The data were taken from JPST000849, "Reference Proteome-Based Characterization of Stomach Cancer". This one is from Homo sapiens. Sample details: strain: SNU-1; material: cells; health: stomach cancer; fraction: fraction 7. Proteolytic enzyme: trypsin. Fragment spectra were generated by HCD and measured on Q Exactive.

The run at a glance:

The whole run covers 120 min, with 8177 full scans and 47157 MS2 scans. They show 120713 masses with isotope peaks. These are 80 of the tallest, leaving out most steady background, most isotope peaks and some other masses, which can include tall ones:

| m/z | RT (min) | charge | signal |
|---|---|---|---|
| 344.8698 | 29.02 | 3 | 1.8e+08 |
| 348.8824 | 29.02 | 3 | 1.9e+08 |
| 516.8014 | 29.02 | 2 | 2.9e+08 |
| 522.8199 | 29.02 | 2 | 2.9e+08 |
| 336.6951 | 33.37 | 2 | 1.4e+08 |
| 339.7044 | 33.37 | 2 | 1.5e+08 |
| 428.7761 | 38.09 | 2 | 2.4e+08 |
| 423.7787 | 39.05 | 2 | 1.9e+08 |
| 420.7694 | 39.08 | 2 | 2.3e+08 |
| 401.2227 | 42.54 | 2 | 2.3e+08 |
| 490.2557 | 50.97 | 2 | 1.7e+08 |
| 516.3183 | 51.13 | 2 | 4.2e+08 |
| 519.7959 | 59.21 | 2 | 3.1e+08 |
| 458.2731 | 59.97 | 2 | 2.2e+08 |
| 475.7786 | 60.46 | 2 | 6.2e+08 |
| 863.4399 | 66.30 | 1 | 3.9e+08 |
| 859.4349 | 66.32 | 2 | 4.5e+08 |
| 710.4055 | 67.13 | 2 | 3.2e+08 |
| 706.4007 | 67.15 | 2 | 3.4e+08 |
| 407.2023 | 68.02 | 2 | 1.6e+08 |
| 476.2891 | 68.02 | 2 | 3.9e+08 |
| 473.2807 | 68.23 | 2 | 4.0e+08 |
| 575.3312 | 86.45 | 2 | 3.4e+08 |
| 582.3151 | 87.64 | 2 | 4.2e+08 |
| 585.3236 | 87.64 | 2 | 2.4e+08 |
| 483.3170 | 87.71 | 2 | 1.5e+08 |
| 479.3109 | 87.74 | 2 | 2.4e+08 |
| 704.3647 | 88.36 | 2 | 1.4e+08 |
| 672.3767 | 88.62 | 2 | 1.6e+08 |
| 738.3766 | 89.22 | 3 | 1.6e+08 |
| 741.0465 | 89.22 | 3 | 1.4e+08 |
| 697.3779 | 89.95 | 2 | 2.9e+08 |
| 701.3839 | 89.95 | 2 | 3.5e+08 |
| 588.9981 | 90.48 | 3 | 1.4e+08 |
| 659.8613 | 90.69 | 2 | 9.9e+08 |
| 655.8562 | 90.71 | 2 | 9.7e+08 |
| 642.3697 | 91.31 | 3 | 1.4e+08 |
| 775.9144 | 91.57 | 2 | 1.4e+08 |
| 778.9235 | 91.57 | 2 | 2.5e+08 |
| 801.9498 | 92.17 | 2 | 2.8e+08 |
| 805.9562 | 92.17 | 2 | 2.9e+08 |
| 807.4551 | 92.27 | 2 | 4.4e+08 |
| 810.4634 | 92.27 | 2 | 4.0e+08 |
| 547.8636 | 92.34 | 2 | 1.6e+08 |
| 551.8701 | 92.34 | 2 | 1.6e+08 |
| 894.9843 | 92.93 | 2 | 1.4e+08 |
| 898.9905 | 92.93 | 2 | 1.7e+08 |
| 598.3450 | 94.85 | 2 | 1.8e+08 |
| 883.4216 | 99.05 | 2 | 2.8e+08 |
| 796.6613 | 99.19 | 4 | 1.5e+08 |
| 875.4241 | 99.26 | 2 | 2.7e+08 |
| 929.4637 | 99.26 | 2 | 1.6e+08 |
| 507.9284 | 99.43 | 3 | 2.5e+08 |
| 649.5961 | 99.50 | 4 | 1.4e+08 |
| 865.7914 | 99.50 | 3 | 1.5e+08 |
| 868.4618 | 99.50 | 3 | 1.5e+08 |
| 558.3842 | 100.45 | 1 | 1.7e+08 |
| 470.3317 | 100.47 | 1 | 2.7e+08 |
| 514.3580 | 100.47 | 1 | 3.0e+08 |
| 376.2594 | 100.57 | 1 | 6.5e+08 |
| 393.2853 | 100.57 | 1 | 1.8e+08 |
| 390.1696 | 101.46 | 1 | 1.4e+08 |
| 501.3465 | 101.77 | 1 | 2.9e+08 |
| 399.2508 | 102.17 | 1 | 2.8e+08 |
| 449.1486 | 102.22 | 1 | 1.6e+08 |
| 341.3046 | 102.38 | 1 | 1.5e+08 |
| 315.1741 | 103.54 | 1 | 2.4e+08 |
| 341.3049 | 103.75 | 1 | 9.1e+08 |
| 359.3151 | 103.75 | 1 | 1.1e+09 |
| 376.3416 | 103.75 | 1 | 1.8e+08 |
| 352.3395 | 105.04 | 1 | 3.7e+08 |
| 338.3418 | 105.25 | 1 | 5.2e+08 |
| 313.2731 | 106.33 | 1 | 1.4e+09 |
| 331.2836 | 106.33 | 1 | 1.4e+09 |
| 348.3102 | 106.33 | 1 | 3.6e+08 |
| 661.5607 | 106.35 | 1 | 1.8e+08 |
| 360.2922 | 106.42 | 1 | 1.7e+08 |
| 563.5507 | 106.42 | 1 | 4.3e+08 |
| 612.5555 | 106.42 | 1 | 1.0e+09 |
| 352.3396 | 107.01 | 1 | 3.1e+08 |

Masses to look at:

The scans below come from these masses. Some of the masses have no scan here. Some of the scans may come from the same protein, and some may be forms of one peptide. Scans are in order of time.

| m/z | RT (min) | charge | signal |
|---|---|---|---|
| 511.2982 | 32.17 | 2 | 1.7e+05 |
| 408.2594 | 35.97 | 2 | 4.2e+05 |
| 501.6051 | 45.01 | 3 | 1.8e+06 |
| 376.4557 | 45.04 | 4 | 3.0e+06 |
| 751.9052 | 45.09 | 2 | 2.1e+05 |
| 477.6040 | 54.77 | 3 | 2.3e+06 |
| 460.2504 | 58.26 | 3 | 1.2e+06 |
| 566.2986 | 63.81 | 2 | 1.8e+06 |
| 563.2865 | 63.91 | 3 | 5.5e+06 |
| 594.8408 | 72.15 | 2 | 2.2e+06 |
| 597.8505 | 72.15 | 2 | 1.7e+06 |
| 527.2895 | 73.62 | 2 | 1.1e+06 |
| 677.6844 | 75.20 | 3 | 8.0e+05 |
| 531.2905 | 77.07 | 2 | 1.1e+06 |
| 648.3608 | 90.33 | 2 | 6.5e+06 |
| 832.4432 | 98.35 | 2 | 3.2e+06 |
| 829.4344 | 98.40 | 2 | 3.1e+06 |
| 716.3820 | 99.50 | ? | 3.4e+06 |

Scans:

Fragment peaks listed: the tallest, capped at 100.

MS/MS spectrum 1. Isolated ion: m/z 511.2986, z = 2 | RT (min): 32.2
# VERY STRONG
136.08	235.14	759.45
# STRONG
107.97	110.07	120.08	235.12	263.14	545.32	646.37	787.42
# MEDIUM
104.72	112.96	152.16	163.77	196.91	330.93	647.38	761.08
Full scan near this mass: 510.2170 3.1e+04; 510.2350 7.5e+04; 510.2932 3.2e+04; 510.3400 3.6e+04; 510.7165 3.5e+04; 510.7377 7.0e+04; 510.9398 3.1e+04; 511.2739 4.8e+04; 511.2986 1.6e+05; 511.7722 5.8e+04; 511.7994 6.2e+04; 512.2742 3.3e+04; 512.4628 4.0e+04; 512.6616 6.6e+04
Labelled peaks:
545.32	y4
646.37	y5 +T
759.45	y6 +I
263.14	b2 +YV
235.14	a2
110.07	H immonium
136.08	Y immonium
Best hit: YVITHLNR(+6) [0.70]
From: Rho GTPase-activating protein 5 (ARHGAP5, Q13017), if the peptide is right

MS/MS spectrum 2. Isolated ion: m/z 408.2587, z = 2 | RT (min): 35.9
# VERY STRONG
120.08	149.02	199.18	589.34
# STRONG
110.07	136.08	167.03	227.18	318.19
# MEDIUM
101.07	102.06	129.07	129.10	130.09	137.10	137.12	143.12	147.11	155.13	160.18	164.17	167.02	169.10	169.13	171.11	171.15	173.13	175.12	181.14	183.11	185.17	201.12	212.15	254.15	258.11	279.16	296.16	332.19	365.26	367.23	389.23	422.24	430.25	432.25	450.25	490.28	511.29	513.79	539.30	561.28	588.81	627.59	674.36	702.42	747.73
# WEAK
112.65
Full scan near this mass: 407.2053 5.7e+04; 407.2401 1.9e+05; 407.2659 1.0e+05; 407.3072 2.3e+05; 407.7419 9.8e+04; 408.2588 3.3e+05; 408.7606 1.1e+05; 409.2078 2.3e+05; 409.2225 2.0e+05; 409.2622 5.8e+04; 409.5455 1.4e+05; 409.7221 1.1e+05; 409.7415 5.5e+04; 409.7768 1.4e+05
Labelled peaks:
155.13	y1 +K(+8)
318.19	y2 +Y
389.23	y3 +A
490.28	y4 +T
589.34	y5 +V
702.42	y6 +I
227.18	b2 +II
137.12	y1-H2O
199.18	a2
136.08	Y immonium
Best hit: IIVTAYK(+8) [0.99]
From: Retinoblastoma-associated protein (RB1, P06400)

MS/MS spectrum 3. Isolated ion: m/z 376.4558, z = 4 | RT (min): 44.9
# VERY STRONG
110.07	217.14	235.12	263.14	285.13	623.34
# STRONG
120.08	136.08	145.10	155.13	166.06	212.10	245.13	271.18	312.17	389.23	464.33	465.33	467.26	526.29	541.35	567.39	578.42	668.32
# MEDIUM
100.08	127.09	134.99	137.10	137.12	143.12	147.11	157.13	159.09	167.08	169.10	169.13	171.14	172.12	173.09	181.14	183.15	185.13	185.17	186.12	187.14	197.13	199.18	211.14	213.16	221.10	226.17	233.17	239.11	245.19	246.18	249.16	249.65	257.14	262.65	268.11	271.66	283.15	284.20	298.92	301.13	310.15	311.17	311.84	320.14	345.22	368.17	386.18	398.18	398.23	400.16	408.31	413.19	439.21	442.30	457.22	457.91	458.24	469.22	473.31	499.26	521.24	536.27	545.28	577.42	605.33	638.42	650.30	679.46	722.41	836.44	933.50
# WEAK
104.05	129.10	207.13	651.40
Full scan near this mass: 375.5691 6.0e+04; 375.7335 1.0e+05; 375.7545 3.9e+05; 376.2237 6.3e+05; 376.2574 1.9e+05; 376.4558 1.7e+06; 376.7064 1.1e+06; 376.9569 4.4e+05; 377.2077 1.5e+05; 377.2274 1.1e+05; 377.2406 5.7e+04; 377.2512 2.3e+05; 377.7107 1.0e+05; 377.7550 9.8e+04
Labelled peaks:
155.13	y1 +K(+8)
226.17	y2 +A
389.23	y3 +Y
526.29	y4 +H
623.34	y5 +P
312.17	y5^2+
722.41	y6 +V
836.44	y7 +N
933.50	y8 +P
467.26	y8^2+
311.84	y8^3+
499.26	b4
137.12	y1-H2O
233.17	a2
310.15	int HTA
311.17	int PNV
368.17	int FHT-H2O
386.18	int FHT
398.18	int PHY
457.22	int FHTA
469.22	int PHYA
545.28	int PNVPH
110.07	H immonium
120.08	F immonium
136.08	Y immonium
Best hit: LFHTAPNVPHYAK(+8) [0.99]
From: Methionine aminopeptidase 1 (METAP1, P53582)

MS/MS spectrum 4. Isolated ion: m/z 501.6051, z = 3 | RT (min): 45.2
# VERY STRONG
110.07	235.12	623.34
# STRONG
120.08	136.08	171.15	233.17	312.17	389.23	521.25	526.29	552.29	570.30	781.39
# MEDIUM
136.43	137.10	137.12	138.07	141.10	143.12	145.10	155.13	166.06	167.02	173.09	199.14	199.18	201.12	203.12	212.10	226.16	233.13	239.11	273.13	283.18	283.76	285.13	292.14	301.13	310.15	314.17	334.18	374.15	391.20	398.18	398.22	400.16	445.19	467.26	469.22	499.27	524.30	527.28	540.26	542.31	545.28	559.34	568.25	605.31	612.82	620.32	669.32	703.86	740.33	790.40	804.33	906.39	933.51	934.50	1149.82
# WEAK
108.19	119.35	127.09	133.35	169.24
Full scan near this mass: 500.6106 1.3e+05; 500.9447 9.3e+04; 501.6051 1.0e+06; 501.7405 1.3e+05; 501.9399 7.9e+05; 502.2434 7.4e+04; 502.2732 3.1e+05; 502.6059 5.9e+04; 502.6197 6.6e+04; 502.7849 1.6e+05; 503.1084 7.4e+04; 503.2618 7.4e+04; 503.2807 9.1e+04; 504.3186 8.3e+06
The same neutral mass as scan 3, in a different charge state and at about the same time. The peaks in common include that scan's y1, y2, y3, y4, y5, y5^2+, y8 and y8^2+.
Labelled peaks:
155.13	y1 +K(+8)
226.16	y2 +A
389.23	y3 +Y
526.29	y4 +H
623.34	y5 +P
312.17	y5^2+
933.51	y8 +PNV
467.26	y8^2+
398.22	b3 +LFH
499.27	b4 +T
570.30	b5 +A
334.18	b6^2+ +P
781.39	b7 +N
391.20	b7^2+
137.12	y1-H2O
612.82	y11-H2O^2+
552.29	b5-H2O
233.17	a2
542.31	a5
145.10	int TA-CO
173.09	int TA
212.10	int PN
235.12	int PH
239.11	int HT
273.13	int HY-CO
285.13	int FH
292.14	int HTA-H2O
301.13	int HY
310.15	int HTA
469.22	int PHYA
545.28	int PNVPH
110.07	H immonium
120.08	F immonium
136.08	Y immonium
Best hit: LFHTAPNVPHYAK(+8) [0.99]
From: Methionine aminopeptidase 1 (METAP1, P53582)

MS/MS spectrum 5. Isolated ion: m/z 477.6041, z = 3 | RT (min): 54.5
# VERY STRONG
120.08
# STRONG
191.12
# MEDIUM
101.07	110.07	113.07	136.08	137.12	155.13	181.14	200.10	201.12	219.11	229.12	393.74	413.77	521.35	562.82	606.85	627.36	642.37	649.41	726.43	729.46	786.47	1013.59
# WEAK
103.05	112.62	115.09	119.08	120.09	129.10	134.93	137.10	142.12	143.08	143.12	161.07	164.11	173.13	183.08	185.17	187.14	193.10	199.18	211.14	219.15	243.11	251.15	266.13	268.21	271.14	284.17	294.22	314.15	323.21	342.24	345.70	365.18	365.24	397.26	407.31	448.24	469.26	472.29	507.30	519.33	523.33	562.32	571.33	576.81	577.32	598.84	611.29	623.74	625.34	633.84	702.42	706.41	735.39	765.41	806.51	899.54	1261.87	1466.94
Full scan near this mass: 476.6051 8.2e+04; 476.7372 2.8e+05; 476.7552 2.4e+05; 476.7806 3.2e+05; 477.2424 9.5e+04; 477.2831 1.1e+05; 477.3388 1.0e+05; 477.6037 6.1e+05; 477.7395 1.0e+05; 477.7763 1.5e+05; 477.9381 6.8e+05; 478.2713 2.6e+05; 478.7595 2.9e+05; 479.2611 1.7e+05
Labelled peaks:
181.14	y1 +R(+6)
294.22	y2 +I
407.31	y3 +L
521.35	y4 +N
649.41	y5 +Q
786.47	y6 +H
393.74	y6^2+
899.54	y7 +L
1013.59	y8 +N
507.30	y8^2+
571.33	y9^2+ +Q
606.85	y10^2+ +A
642.37	y11^2+ +A
219.11	b2 +FA
164.11	y1-NH3
562.82	y9-NH3^2+
633.84	y11-NH3^2+
191.12	a2
115.09	int AA-CO
143.08	int AA
200.10	int AQ
243.11	int QN
251.15	int LH
266.13	int HQ
271.14	int AAQ
314.15	int AQN
101.07	Q immonium
110.07	H immonium
120.08	F immonium
Best hit: FAAQNLHQNLIR(+6) [0.99]
From: Integrin-linked kinase-associated serine/threonine phosphatase 2C (ILKAP, Q9H0C8)

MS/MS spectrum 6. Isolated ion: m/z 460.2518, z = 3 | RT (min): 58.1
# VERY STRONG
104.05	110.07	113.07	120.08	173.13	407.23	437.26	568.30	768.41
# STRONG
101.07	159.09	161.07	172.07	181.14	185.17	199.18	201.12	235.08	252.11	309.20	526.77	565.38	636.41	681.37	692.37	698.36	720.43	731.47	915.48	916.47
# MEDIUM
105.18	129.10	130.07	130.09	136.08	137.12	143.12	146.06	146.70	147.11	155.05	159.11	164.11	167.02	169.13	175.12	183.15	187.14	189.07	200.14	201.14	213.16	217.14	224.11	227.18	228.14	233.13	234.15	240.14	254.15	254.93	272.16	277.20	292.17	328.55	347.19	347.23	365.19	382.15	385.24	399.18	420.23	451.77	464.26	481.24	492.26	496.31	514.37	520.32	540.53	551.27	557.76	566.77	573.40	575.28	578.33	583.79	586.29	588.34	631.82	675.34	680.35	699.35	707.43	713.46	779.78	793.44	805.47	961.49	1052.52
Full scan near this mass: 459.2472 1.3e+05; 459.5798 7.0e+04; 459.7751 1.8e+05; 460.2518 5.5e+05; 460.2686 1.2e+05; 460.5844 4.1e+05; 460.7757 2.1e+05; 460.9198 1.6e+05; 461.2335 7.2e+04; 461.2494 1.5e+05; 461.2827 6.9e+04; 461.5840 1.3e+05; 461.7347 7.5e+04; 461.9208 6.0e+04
Labelled peaks:
181.14	y1 +R(+6)
309.20	y2 +Q
437.26	y3 +Q
568.30	y4 +M
681.37	y5 +I
768.41	y6 +S
915.48	y7 +F
526.77	y8^2+ +H
583.79	y9^2+ +N
213.16	b2 +VL
464.26	b4 +NH
698.36	b6 +FS
164.11	y1-NH3
292.17	y2-NH3
420.23	y3-NH3
551.27	y4-NH3
575.28	y9-NH3^2+
631.82	y10-NH3^2+
680.35	b6-H2O
793.44	b7-H2O
1052.52	b9-H2O
185.17	a2
365.19	int LNH
101.07	Q immonium
104.05	M immonium
110.07	H immonium
120.08	F immonium
Best hit: VLNHFSIMQQR(+6) [0.99]
From: General transcription factor IIF subunit 1 (GTF2F1, P35269)

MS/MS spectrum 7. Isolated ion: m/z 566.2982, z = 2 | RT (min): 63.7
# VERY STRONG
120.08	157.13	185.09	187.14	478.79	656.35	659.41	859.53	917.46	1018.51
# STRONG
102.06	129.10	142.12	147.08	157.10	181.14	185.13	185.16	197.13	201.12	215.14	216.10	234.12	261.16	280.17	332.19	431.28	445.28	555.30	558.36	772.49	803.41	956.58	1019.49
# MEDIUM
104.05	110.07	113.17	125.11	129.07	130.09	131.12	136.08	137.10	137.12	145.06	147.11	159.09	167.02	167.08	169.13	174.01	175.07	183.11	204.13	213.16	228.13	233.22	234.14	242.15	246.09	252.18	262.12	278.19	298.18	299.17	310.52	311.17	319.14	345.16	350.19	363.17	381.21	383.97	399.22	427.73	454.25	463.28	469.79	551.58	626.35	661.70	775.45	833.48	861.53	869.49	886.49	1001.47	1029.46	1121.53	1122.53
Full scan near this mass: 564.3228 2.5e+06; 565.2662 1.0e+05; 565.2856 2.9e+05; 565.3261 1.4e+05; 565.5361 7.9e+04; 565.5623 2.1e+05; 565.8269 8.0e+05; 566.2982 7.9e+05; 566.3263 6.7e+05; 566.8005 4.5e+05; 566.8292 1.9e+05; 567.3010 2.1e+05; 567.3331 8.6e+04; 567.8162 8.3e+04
Labelled peaks:
181.14	y1 +R(+6)
454.25	y3 +SW
555.30	y4 +T
656.35	y5 +T
803.41	y6 +F
917.46	y7 +N
1018.51	y8 +T
215.14	b2 +IT
350.19	y2-NH3
1001.47	y8-NH3
197.13	b2-H2O
311.17	b3-H2O
187.14	a2
345.16	int TNF-H2O
363.17	int TNF
120.08	F immonium
159.09	W immonium
Best hit: ITNFTTSWR(+6) [0.99]
From: EH domain-binding protein 1 (EHBP1, Q8NDI1) (or a close relative)

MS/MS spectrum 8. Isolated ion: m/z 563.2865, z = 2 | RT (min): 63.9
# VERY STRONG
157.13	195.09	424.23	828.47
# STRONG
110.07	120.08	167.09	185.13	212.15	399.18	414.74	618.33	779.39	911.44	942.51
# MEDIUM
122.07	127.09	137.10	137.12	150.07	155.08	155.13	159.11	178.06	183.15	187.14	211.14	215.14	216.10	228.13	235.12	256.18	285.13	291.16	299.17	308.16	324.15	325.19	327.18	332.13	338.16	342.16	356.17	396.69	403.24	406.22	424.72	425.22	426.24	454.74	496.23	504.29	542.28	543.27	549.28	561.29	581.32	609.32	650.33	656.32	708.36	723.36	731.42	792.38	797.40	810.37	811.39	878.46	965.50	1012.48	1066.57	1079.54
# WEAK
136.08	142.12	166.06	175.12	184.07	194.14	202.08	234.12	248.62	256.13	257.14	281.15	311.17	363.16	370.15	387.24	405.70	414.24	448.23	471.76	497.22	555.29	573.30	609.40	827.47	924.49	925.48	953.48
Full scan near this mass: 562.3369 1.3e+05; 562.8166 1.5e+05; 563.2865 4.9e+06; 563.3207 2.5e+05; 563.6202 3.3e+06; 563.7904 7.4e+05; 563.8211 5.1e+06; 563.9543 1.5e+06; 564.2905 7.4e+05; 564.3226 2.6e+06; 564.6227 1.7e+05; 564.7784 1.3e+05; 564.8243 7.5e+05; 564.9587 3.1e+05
Compared with scan 7, the neutral mass is about 6.02 Da lighter. Recurring here: that scan's b2. Moved by the same mass: scan 7's y1 to 175.12, y3 to 448.23, y4 to 549.28, y5 to 650.33, y6 to 797.40.
Labelled peaks:
175.12	y1 +R
448.23	y3 +SW
549.28	y4 +T
650.33	y5 +T
797.40	y6 +F
911.44	y7 +N
1012.48	y8 +T
215.14	b2 +IT
311.17	b3-H2O
187.14	a2
120.08	F immonium
Best hit: ITNFTTSWR [0.90]
From: EH domain-binding protein 1 (EHBP1, Q8NDI1) (or a close relative)

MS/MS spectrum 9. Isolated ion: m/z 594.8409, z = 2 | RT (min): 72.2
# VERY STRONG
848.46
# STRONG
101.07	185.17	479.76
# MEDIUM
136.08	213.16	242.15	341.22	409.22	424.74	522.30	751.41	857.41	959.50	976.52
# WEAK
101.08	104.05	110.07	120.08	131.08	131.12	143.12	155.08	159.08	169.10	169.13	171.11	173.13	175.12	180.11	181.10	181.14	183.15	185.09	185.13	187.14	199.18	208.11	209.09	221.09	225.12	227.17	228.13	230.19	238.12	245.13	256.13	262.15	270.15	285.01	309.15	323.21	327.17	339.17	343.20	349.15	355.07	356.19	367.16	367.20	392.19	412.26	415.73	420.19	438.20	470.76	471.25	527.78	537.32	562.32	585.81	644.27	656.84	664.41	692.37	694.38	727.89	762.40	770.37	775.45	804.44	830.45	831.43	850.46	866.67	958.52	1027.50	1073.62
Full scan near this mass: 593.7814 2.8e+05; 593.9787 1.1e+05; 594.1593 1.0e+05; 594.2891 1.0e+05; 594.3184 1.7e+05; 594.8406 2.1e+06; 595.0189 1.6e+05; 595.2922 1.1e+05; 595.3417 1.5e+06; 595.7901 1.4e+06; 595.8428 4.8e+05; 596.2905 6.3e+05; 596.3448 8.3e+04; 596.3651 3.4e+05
Labelled peaks:
175.12	y1 +R
262.15	y2 +S
409.22	y3 +F
522.30	y4 +L
694.38	y6 +TA
751.41	y7 +G
848.46	y8 +P
424.74	y8^2+
976.52	y9 +Q
213.16	b2 +VL
341.22	b3 +Q
245.13	y2-NH3
392.19	y3-NH3
367.20	y7-H2O^2+
830.45	y8-H2O
831.43	y8-NH3
415.73	y8-H2O^2+
958.52	y9-H2O
959.50	y9-NH3
479.76	y9-H2O^2+
323.21	b3-H2O
185.17	a2
131.08	int GT-CO
155.08	int PG
159.08	int GT
185.13	int AL
238.12	int PGT-H2O
242.15	int LQ
256.13	int PGT
327.17	int PGTA
343.20	int GTAL
101.07	Q immonium
120.08	F immonium
Best hit: VLQPGTALFSR [0.99]
From: Guanine nucleotide exchange factor MSS4 (RABIF, P47224)

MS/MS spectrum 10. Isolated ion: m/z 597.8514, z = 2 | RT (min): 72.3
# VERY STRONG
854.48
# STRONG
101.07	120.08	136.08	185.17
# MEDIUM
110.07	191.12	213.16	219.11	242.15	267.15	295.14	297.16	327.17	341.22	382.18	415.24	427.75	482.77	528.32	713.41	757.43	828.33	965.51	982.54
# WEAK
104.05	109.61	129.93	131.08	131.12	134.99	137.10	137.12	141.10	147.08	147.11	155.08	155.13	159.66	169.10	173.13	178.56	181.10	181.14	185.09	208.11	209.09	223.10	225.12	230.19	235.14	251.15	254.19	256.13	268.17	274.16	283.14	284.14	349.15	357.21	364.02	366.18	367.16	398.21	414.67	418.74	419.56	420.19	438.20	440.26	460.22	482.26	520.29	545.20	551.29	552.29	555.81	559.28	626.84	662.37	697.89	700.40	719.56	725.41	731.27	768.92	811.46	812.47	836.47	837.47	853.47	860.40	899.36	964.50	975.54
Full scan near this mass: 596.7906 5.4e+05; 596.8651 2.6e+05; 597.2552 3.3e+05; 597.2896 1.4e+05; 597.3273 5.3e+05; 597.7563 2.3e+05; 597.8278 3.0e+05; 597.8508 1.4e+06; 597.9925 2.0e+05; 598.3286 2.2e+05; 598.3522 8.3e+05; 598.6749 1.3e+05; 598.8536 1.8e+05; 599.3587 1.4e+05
Against scan 9, the neutral mass is about 6.02 Da heavier. Recurring here: scan 9's b2 and b3. Shifted by that mass: scan 9's y1 to 181.14, y2 to 268.17, y3 to 415.24, y4 to 528.32, y6 to 700.40.
Labelled peaks:
181.14	y1 +R(+6)
268.17	y2 +S
415.24	y3 +F
528.32	y4 +L
700.40	y6 +TA
757.43	y7 +G
854.48	y8 +P
427.75	y8^2+
982.54	y9 +Q
213.16	b2 +VL
341.22	b3 +Q
251.15	y2-NH3
836.47	y8-H2O
418.74	y8-H2O^2+
965.51	y9-NH3
482.77	y9-H2O^2+
185.17	a2
155.08	int PG
242.15	int LQ
256.13	int PGT
283.14	int QPG
327.17	int PGTA
101.07	Q immonium
120.08	F immonium
Best hit: VLQPGTALFSR(+6) [0.99]
From: Guanine nucleotide exchange factor MSS4 (RABIF, P47224)

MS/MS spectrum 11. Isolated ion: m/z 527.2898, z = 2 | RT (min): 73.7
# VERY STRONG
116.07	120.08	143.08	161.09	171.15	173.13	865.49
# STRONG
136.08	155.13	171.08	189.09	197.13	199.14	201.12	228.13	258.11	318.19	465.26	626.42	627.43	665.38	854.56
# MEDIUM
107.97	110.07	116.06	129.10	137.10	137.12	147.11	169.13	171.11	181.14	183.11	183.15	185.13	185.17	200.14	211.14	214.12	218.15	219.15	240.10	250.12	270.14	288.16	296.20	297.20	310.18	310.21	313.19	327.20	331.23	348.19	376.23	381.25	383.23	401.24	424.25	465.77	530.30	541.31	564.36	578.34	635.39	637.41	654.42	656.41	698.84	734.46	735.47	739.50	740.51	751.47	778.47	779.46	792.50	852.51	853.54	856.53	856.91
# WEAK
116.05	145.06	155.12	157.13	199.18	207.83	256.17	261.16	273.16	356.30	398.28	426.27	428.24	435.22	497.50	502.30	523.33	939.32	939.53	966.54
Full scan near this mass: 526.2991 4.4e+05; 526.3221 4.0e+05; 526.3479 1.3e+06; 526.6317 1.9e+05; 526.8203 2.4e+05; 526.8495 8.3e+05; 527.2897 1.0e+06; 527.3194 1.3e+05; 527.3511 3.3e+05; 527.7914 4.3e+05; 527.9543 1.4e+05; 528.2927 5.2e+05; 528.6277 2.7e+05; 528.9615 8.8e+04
Labelled peaks:
155.13	y1 +K(+8)
318.19	y2 +Y
465.26	y3 +F
578.34	y4 +L
665.38	y5 +S
778.47	y6 +L
865.49	y7 +S
966.54	y8 +T
189.09	b2 +ST
137.12	y1-H2O
424.25	y7-H2O^2+
171.08	b2-H2O
258.11	b3-H2O
161.09	a2
270.14	int SLS-H2O
288.16	int SLS
348.19	int SLF
401.24	int SLSL
120.08	F immonium
136.08	Y immonium
Best hit: STSLSLFYK(+8) [0.99]
From: Retinoblastoma-associated protein (RB1, P06400)

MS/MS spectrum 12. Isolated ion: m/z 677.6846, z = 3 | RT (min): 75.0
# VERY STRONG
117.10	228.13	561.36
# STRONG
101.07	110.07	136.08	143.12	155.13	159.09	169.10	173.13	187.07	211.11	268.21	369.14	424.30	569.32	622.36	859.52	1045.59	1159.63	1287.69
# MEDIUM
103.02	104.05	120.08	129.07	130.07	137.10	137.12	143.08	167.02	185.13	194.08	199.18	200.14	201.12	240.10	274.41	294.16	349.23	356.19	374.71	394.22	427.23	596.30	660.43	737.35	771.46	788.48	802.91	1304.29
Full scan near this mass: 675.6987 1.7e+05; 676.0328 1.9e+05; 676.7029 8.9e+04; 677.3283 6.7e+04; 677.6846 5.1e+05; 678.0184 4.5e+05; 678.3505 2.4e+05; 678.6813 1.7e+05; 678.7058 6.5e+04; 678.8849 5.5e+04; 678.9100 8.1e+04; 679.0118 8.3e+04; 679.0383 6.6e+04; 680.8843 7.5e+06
Labelled peaks:
155.13	y1 +K(+8)
268.21	y2 +L
424.30	y4 +GV
561.36	y5 +H
660.43	y6 +V
788.48	y7 +Q
859.52	y8 +A
1045.59	y9 +W
1159.63	y10 +N
1287.69	y11 +Q
802.91	y14^2+ +GEM
228.13	b2 +VQ
356.19	b3 +Q
427.23	b4 +A
137.12	y1-H2O
771.46	y7-NH3
211.11	b2-NH3
200.14	a2
129.07	int AG
187.07	int GE
294.16	int VHG
101.07	Q immonium
104.05	M immonium
110.07	H immonium
159.09	W immonium
Best hit: VQQAGEMQNWAQVHGVLK(+8) [0.99]
From: Rhotekin (RTKN, Q9BST9)

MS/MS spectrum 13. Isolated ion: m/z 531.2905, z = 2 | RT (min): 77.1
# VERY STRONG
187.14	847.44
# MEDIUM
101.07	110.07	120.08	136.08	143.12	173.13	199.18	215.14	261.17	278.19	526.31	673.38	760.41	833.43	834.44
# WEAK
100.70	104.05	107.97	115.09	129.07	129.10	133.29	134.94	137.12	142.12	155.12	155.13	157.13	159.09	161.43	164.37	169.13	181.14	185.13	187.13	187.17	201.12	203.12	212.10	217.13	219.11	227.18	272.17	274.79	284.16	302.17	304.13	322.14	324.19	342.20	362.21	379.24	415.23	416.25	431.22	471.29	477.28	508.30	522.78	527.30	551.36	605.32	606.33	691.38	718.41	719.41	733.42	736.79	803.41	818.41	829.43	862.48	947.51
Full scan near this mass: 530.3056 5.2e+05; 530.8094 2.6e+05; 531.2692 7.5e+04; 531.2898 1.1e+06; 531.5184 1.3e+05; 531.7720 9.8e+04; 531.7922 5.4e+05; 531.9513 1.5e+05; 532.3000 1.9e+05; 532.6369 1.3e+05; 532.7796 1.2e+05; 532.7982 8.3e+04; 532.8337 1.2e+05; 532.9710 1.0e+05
Labelled peaks:
181.14	y1 +R(+6)
278.19	y2 +P
379.24	y3 +T
526.31	y4 +F
673.38	y5 +F
760.41	y6 +S
847.44	y7 +S
215.14	b2 +TL
302.17	b3 +S
261.17	y2-NH3
362.21	y3-NH3
508.30	y4-H2O
829.43	y7-H2O
284.16	b3-H2O
187.14	a2
173.13	int LS-CO
201.12	int LS
304.13	int SSF-H2O
322.14	int SSF
120.08	F immonium
Best hit: TLSSFFTPR(+6) [0.99]
From: DNA ligase 1 (LIG1, P18858)

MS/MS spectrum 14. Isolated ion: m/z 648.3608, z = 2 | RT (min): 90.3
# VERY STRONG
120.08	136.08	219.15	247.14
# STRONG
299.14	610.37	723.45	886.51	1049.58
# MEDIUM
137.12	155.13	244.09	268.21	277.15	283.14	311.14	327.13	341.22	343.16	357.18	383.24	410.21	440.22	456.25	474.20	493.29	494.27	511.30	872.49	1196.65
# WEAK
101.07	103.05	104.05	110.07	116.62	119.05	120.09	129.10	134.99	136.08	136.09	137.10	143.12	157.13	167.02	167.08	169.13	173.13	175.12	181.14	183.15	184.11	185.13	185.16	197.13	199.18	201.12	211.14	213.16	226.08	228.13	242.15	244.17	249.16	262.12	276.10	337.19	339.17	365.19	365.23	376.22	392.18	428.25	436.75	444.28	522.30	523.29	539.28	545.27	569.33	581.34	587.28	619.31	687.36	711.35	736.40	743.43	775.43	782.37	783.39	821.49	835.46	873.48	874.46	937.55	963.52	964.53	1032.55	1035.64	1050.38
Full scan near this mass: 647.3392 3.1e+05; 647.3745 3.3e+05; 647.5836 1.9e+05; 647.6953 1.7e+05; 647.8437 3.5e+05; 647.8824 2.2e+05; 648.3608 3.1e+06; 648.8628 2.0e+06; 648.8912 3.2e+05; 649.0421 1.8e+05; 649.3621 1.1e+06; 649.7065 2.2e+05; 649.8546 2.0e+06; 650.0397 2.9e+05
Labelled peaks:
155.13	y1 +K(+8)
268.21	y2 +L
383.24	y3 +D
511.30	y4 +Q
610.37	y5 +V
723.45	y6 +L
886.51	y7 +Y
1049.58	y8 +Y
1196.65	y9 +F
247.14	b2 +VF
410.21	b3 +Y
137.12	y1-H2O
365.23	y3-H2O
493.29	y4-H2O
494.27	y4-NH3
1032.55	y8-NH3
219.15	a2
185.16	int LV-CO
213.16	int LV
228.13	int VQ
244.09	int QD
249.16	int YL-CO
277.15	int YL
283.14	int FY-CO
299.14	int YY-CO
311.14	int FY
327.13	int YY
341.22	int LVQ
343.16	int VQD
357.18	int QDL
376.22	int YLV
440.22	int YYL
456.25	int LVQD
474.20	int FYY
587.28	int FYYL
101.07	Q immonium
120.08	F immonium
136.08	Y immonium
Best hit: VFYYLVQDLK(+8) [0.99]
From: Protein mago nashi homolog 2 (MAGOHB, Q96A72) (or a close relative)

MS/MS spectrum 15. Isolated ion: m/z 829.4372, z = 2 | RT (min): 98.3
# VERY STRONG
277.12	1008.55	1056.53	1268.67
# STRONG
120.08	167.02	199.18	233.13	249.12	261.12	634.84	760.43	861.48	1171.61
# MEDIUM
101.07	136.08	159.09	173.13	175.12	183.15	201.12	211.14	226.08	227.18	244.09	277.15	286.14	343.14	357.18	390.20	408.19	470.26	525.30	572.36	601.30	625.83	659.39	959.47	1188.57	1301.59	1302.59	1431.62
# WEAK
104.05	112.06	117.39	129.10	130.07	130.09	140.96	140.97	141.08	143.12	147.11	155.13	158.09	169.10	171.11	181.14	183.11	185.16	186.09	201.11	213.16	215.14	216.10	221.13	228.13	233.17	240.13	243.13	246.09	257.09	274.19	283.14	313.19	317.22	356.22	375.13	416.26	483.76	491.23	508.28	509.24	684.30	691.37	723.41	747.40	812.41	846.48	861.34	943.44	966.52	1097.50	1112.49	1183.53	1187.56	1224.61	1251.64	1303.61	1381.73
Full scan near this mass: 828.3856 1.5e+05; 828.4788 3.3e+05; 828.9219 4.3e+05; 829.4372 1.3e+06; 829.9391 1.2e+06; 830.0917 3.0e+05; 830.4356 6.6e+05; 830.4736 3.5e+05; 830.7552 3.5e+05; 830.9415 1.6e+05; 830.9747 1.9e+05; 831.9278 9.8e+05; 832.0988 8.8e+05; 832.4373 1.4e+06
Labelled peaks:
175.12	y1 +R
274.19	y2 +V
572.36	y5 +GIQ
659.39	y6 +S
760.43	y7 +T
861.48	y8 +T
1008.55	y9 +F
1171.61	y10 +Y
1268.67	y11 +P
634.84	y11^2+
691.37	y12^2+ +I
277.12	b2 +FE
390.20	b3 +I
158.09	y1-NH3
1251.64	y11-NH3
625.83	y11-H2O^2+
249.12	a2
143.12	int GI-CO
171.11	int GI
183.15	int IP-CO
211.14	int IP
215.14	int EI-CO
228.13	int QV
233.13	int PY-CO
243.13	int EI
261.12	int PY
408.19	int PYF
509.24	int PYFT
101.07	Q immonium
120.08	F immonium
136.08	Y immonium
Best hit: FEIPYFTTSGIQVR [0.99]
From: AP-1 complex subunit mu-1 (AP1M1, Q9BXS5)

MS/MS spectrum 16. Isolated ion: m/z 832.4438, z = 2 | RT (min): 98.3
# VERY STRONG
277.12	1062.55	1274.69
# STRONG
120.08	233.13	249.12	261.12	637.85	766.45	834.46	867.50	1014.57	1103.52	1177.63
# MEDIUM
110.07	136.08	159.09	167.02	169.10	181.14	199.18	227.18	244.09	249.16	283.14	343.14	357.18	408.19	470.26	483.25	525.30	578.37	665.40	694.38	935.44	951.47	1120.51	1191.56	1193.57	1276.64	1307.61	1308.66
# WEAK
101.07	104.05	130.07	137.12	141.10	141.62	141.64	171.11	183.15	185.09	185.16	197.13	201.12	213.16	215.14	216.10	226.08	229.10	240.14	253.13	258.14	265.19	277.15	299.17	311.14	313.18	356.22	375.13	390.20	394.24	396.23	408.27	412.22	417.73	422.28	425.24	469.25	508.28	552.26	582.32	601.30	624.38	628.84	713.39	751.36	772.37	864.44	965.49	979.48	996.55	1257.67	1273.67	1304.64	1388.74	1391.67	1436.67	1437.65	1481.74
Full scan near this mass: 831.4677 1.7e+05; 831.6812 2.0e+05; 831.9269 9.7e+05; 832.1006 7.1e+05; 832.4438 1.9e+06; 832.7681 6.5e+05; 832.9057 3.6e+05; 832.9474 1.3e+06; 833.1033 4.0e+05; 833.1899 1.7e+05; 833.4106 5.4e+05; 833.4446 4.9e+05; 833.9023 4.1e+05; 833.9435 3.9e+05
Against scan 15, the neutral mass is about 6.01 Da heavier. Shared peaks include scan 15's b2 and b3. Shifted by that mass: that scan's y1 to 181.14, y5 to 578.37, y6 to 665.40, y7 to 766.45, y8 to 867.50.
Labelled peaks:
181.14	y1 +R(+6)
408.27	y3 +QV
578.37	y5 +GI
665.40	y6 +S
766.45	y7 +T
867.50	y8 +T
1014.57	y9 +F
1177.63	y10 +Y
1274.69	y11 +P
637.85	y11^2+
277.12	b2 +FE
390.20	b3 +I
996.55	y9-H2O
1257.67	y11-NH3
628.84	y11-H2O^2+
469.25	b4-H2O
249.12	a2
171.11	int GI
233.13	int PY-CO
240.14	int SGI-H2O
258.14	int SGI
261.12	int PY
283.14	int YF-CO
299.17	int GIQ
311.14	int YF
408.19	int PYF
101.07	Q immonium
120.08	F immonium
136.08	Y immonium
Best hit: FEIPYFTTSGIQVR(+6) [0.99]
From: AP-1 complex subunit mu-1 (AP1M1, Q9BXS5)

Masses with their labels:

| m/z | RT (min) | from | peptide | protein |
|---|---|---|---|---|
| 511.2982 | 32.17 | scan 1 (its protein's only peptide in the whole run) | YVITHLNR(+6) (uncertain) | ARHGAP5, if the peptide is right (rests on one peptide) |
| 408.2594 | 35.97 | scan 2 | IIVTAYK(+8) | RB1 |
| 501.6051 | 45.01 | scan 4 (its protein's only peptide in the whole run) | LFHTAPNVPHYAK(+8) | METAP1 (rests on one peptide) |
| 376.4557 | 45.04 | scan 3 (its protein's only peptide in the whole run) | LFHTAPNVPHYAK(+8) | METAP1 (rests on one peptide) |
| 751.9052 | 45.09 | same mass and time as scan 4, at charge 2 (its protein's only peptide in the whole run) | LFHTAPNVPHYAK(+8) | METAP1 (rests on one peptide) |
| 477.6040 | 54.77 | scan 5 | FAAQNLHQNLIR(+6) | ILKAP |
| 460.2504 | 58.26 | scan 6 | VLNHFSIMQQR(+6) | GTF2F1 |
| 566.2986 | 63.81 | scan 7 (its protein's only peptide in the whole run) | ITNFTTSWR(+6) | EHBP1 (or a close relative) (rests on one peptide) |
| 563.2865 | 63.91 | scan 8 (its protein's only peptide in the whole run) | ITNFTTSWR | EHBP1 (or a close relative) (rests on one peptide) |
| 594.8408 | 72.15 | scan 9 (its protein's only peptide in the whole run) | VLQPGTALFSR | RABIF (rests on one peptide) |
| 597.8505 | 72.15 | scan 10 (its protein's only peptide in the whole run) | VLQPGTALFSR(+6) | RABIF (rests on one peptide) |
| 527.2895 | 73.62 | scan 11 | STSLSLFYK(+8) | RB1 |
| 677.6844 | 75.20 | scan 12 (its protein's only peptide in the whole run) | VQQAGEMQNWAQVHGVLK(+8) | RTKN (rests on one peptide) |
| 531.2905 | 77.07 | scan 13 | TLSSFFTPR(+6) | LIG1 |
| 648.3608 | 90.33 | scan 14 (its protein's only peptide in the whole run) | VFYYLVQDLK(+8) | MAGOHB (or a close relative) (rests on one peptide) |
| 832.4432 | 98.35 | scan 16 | FEIPYFTTSGIQVR(+6) | AP1M1 |
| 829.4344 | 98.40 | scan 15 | FEIPYFTTSGIQVR | AP1M1 |
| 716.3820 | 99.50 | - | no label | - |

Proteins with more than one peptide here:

- Scans 2 and 11: 2 peptides of Retinoblastoma-associated protein (RB1, P06400). These scans cover residues 644-652 and 723-729 of its 928 residues.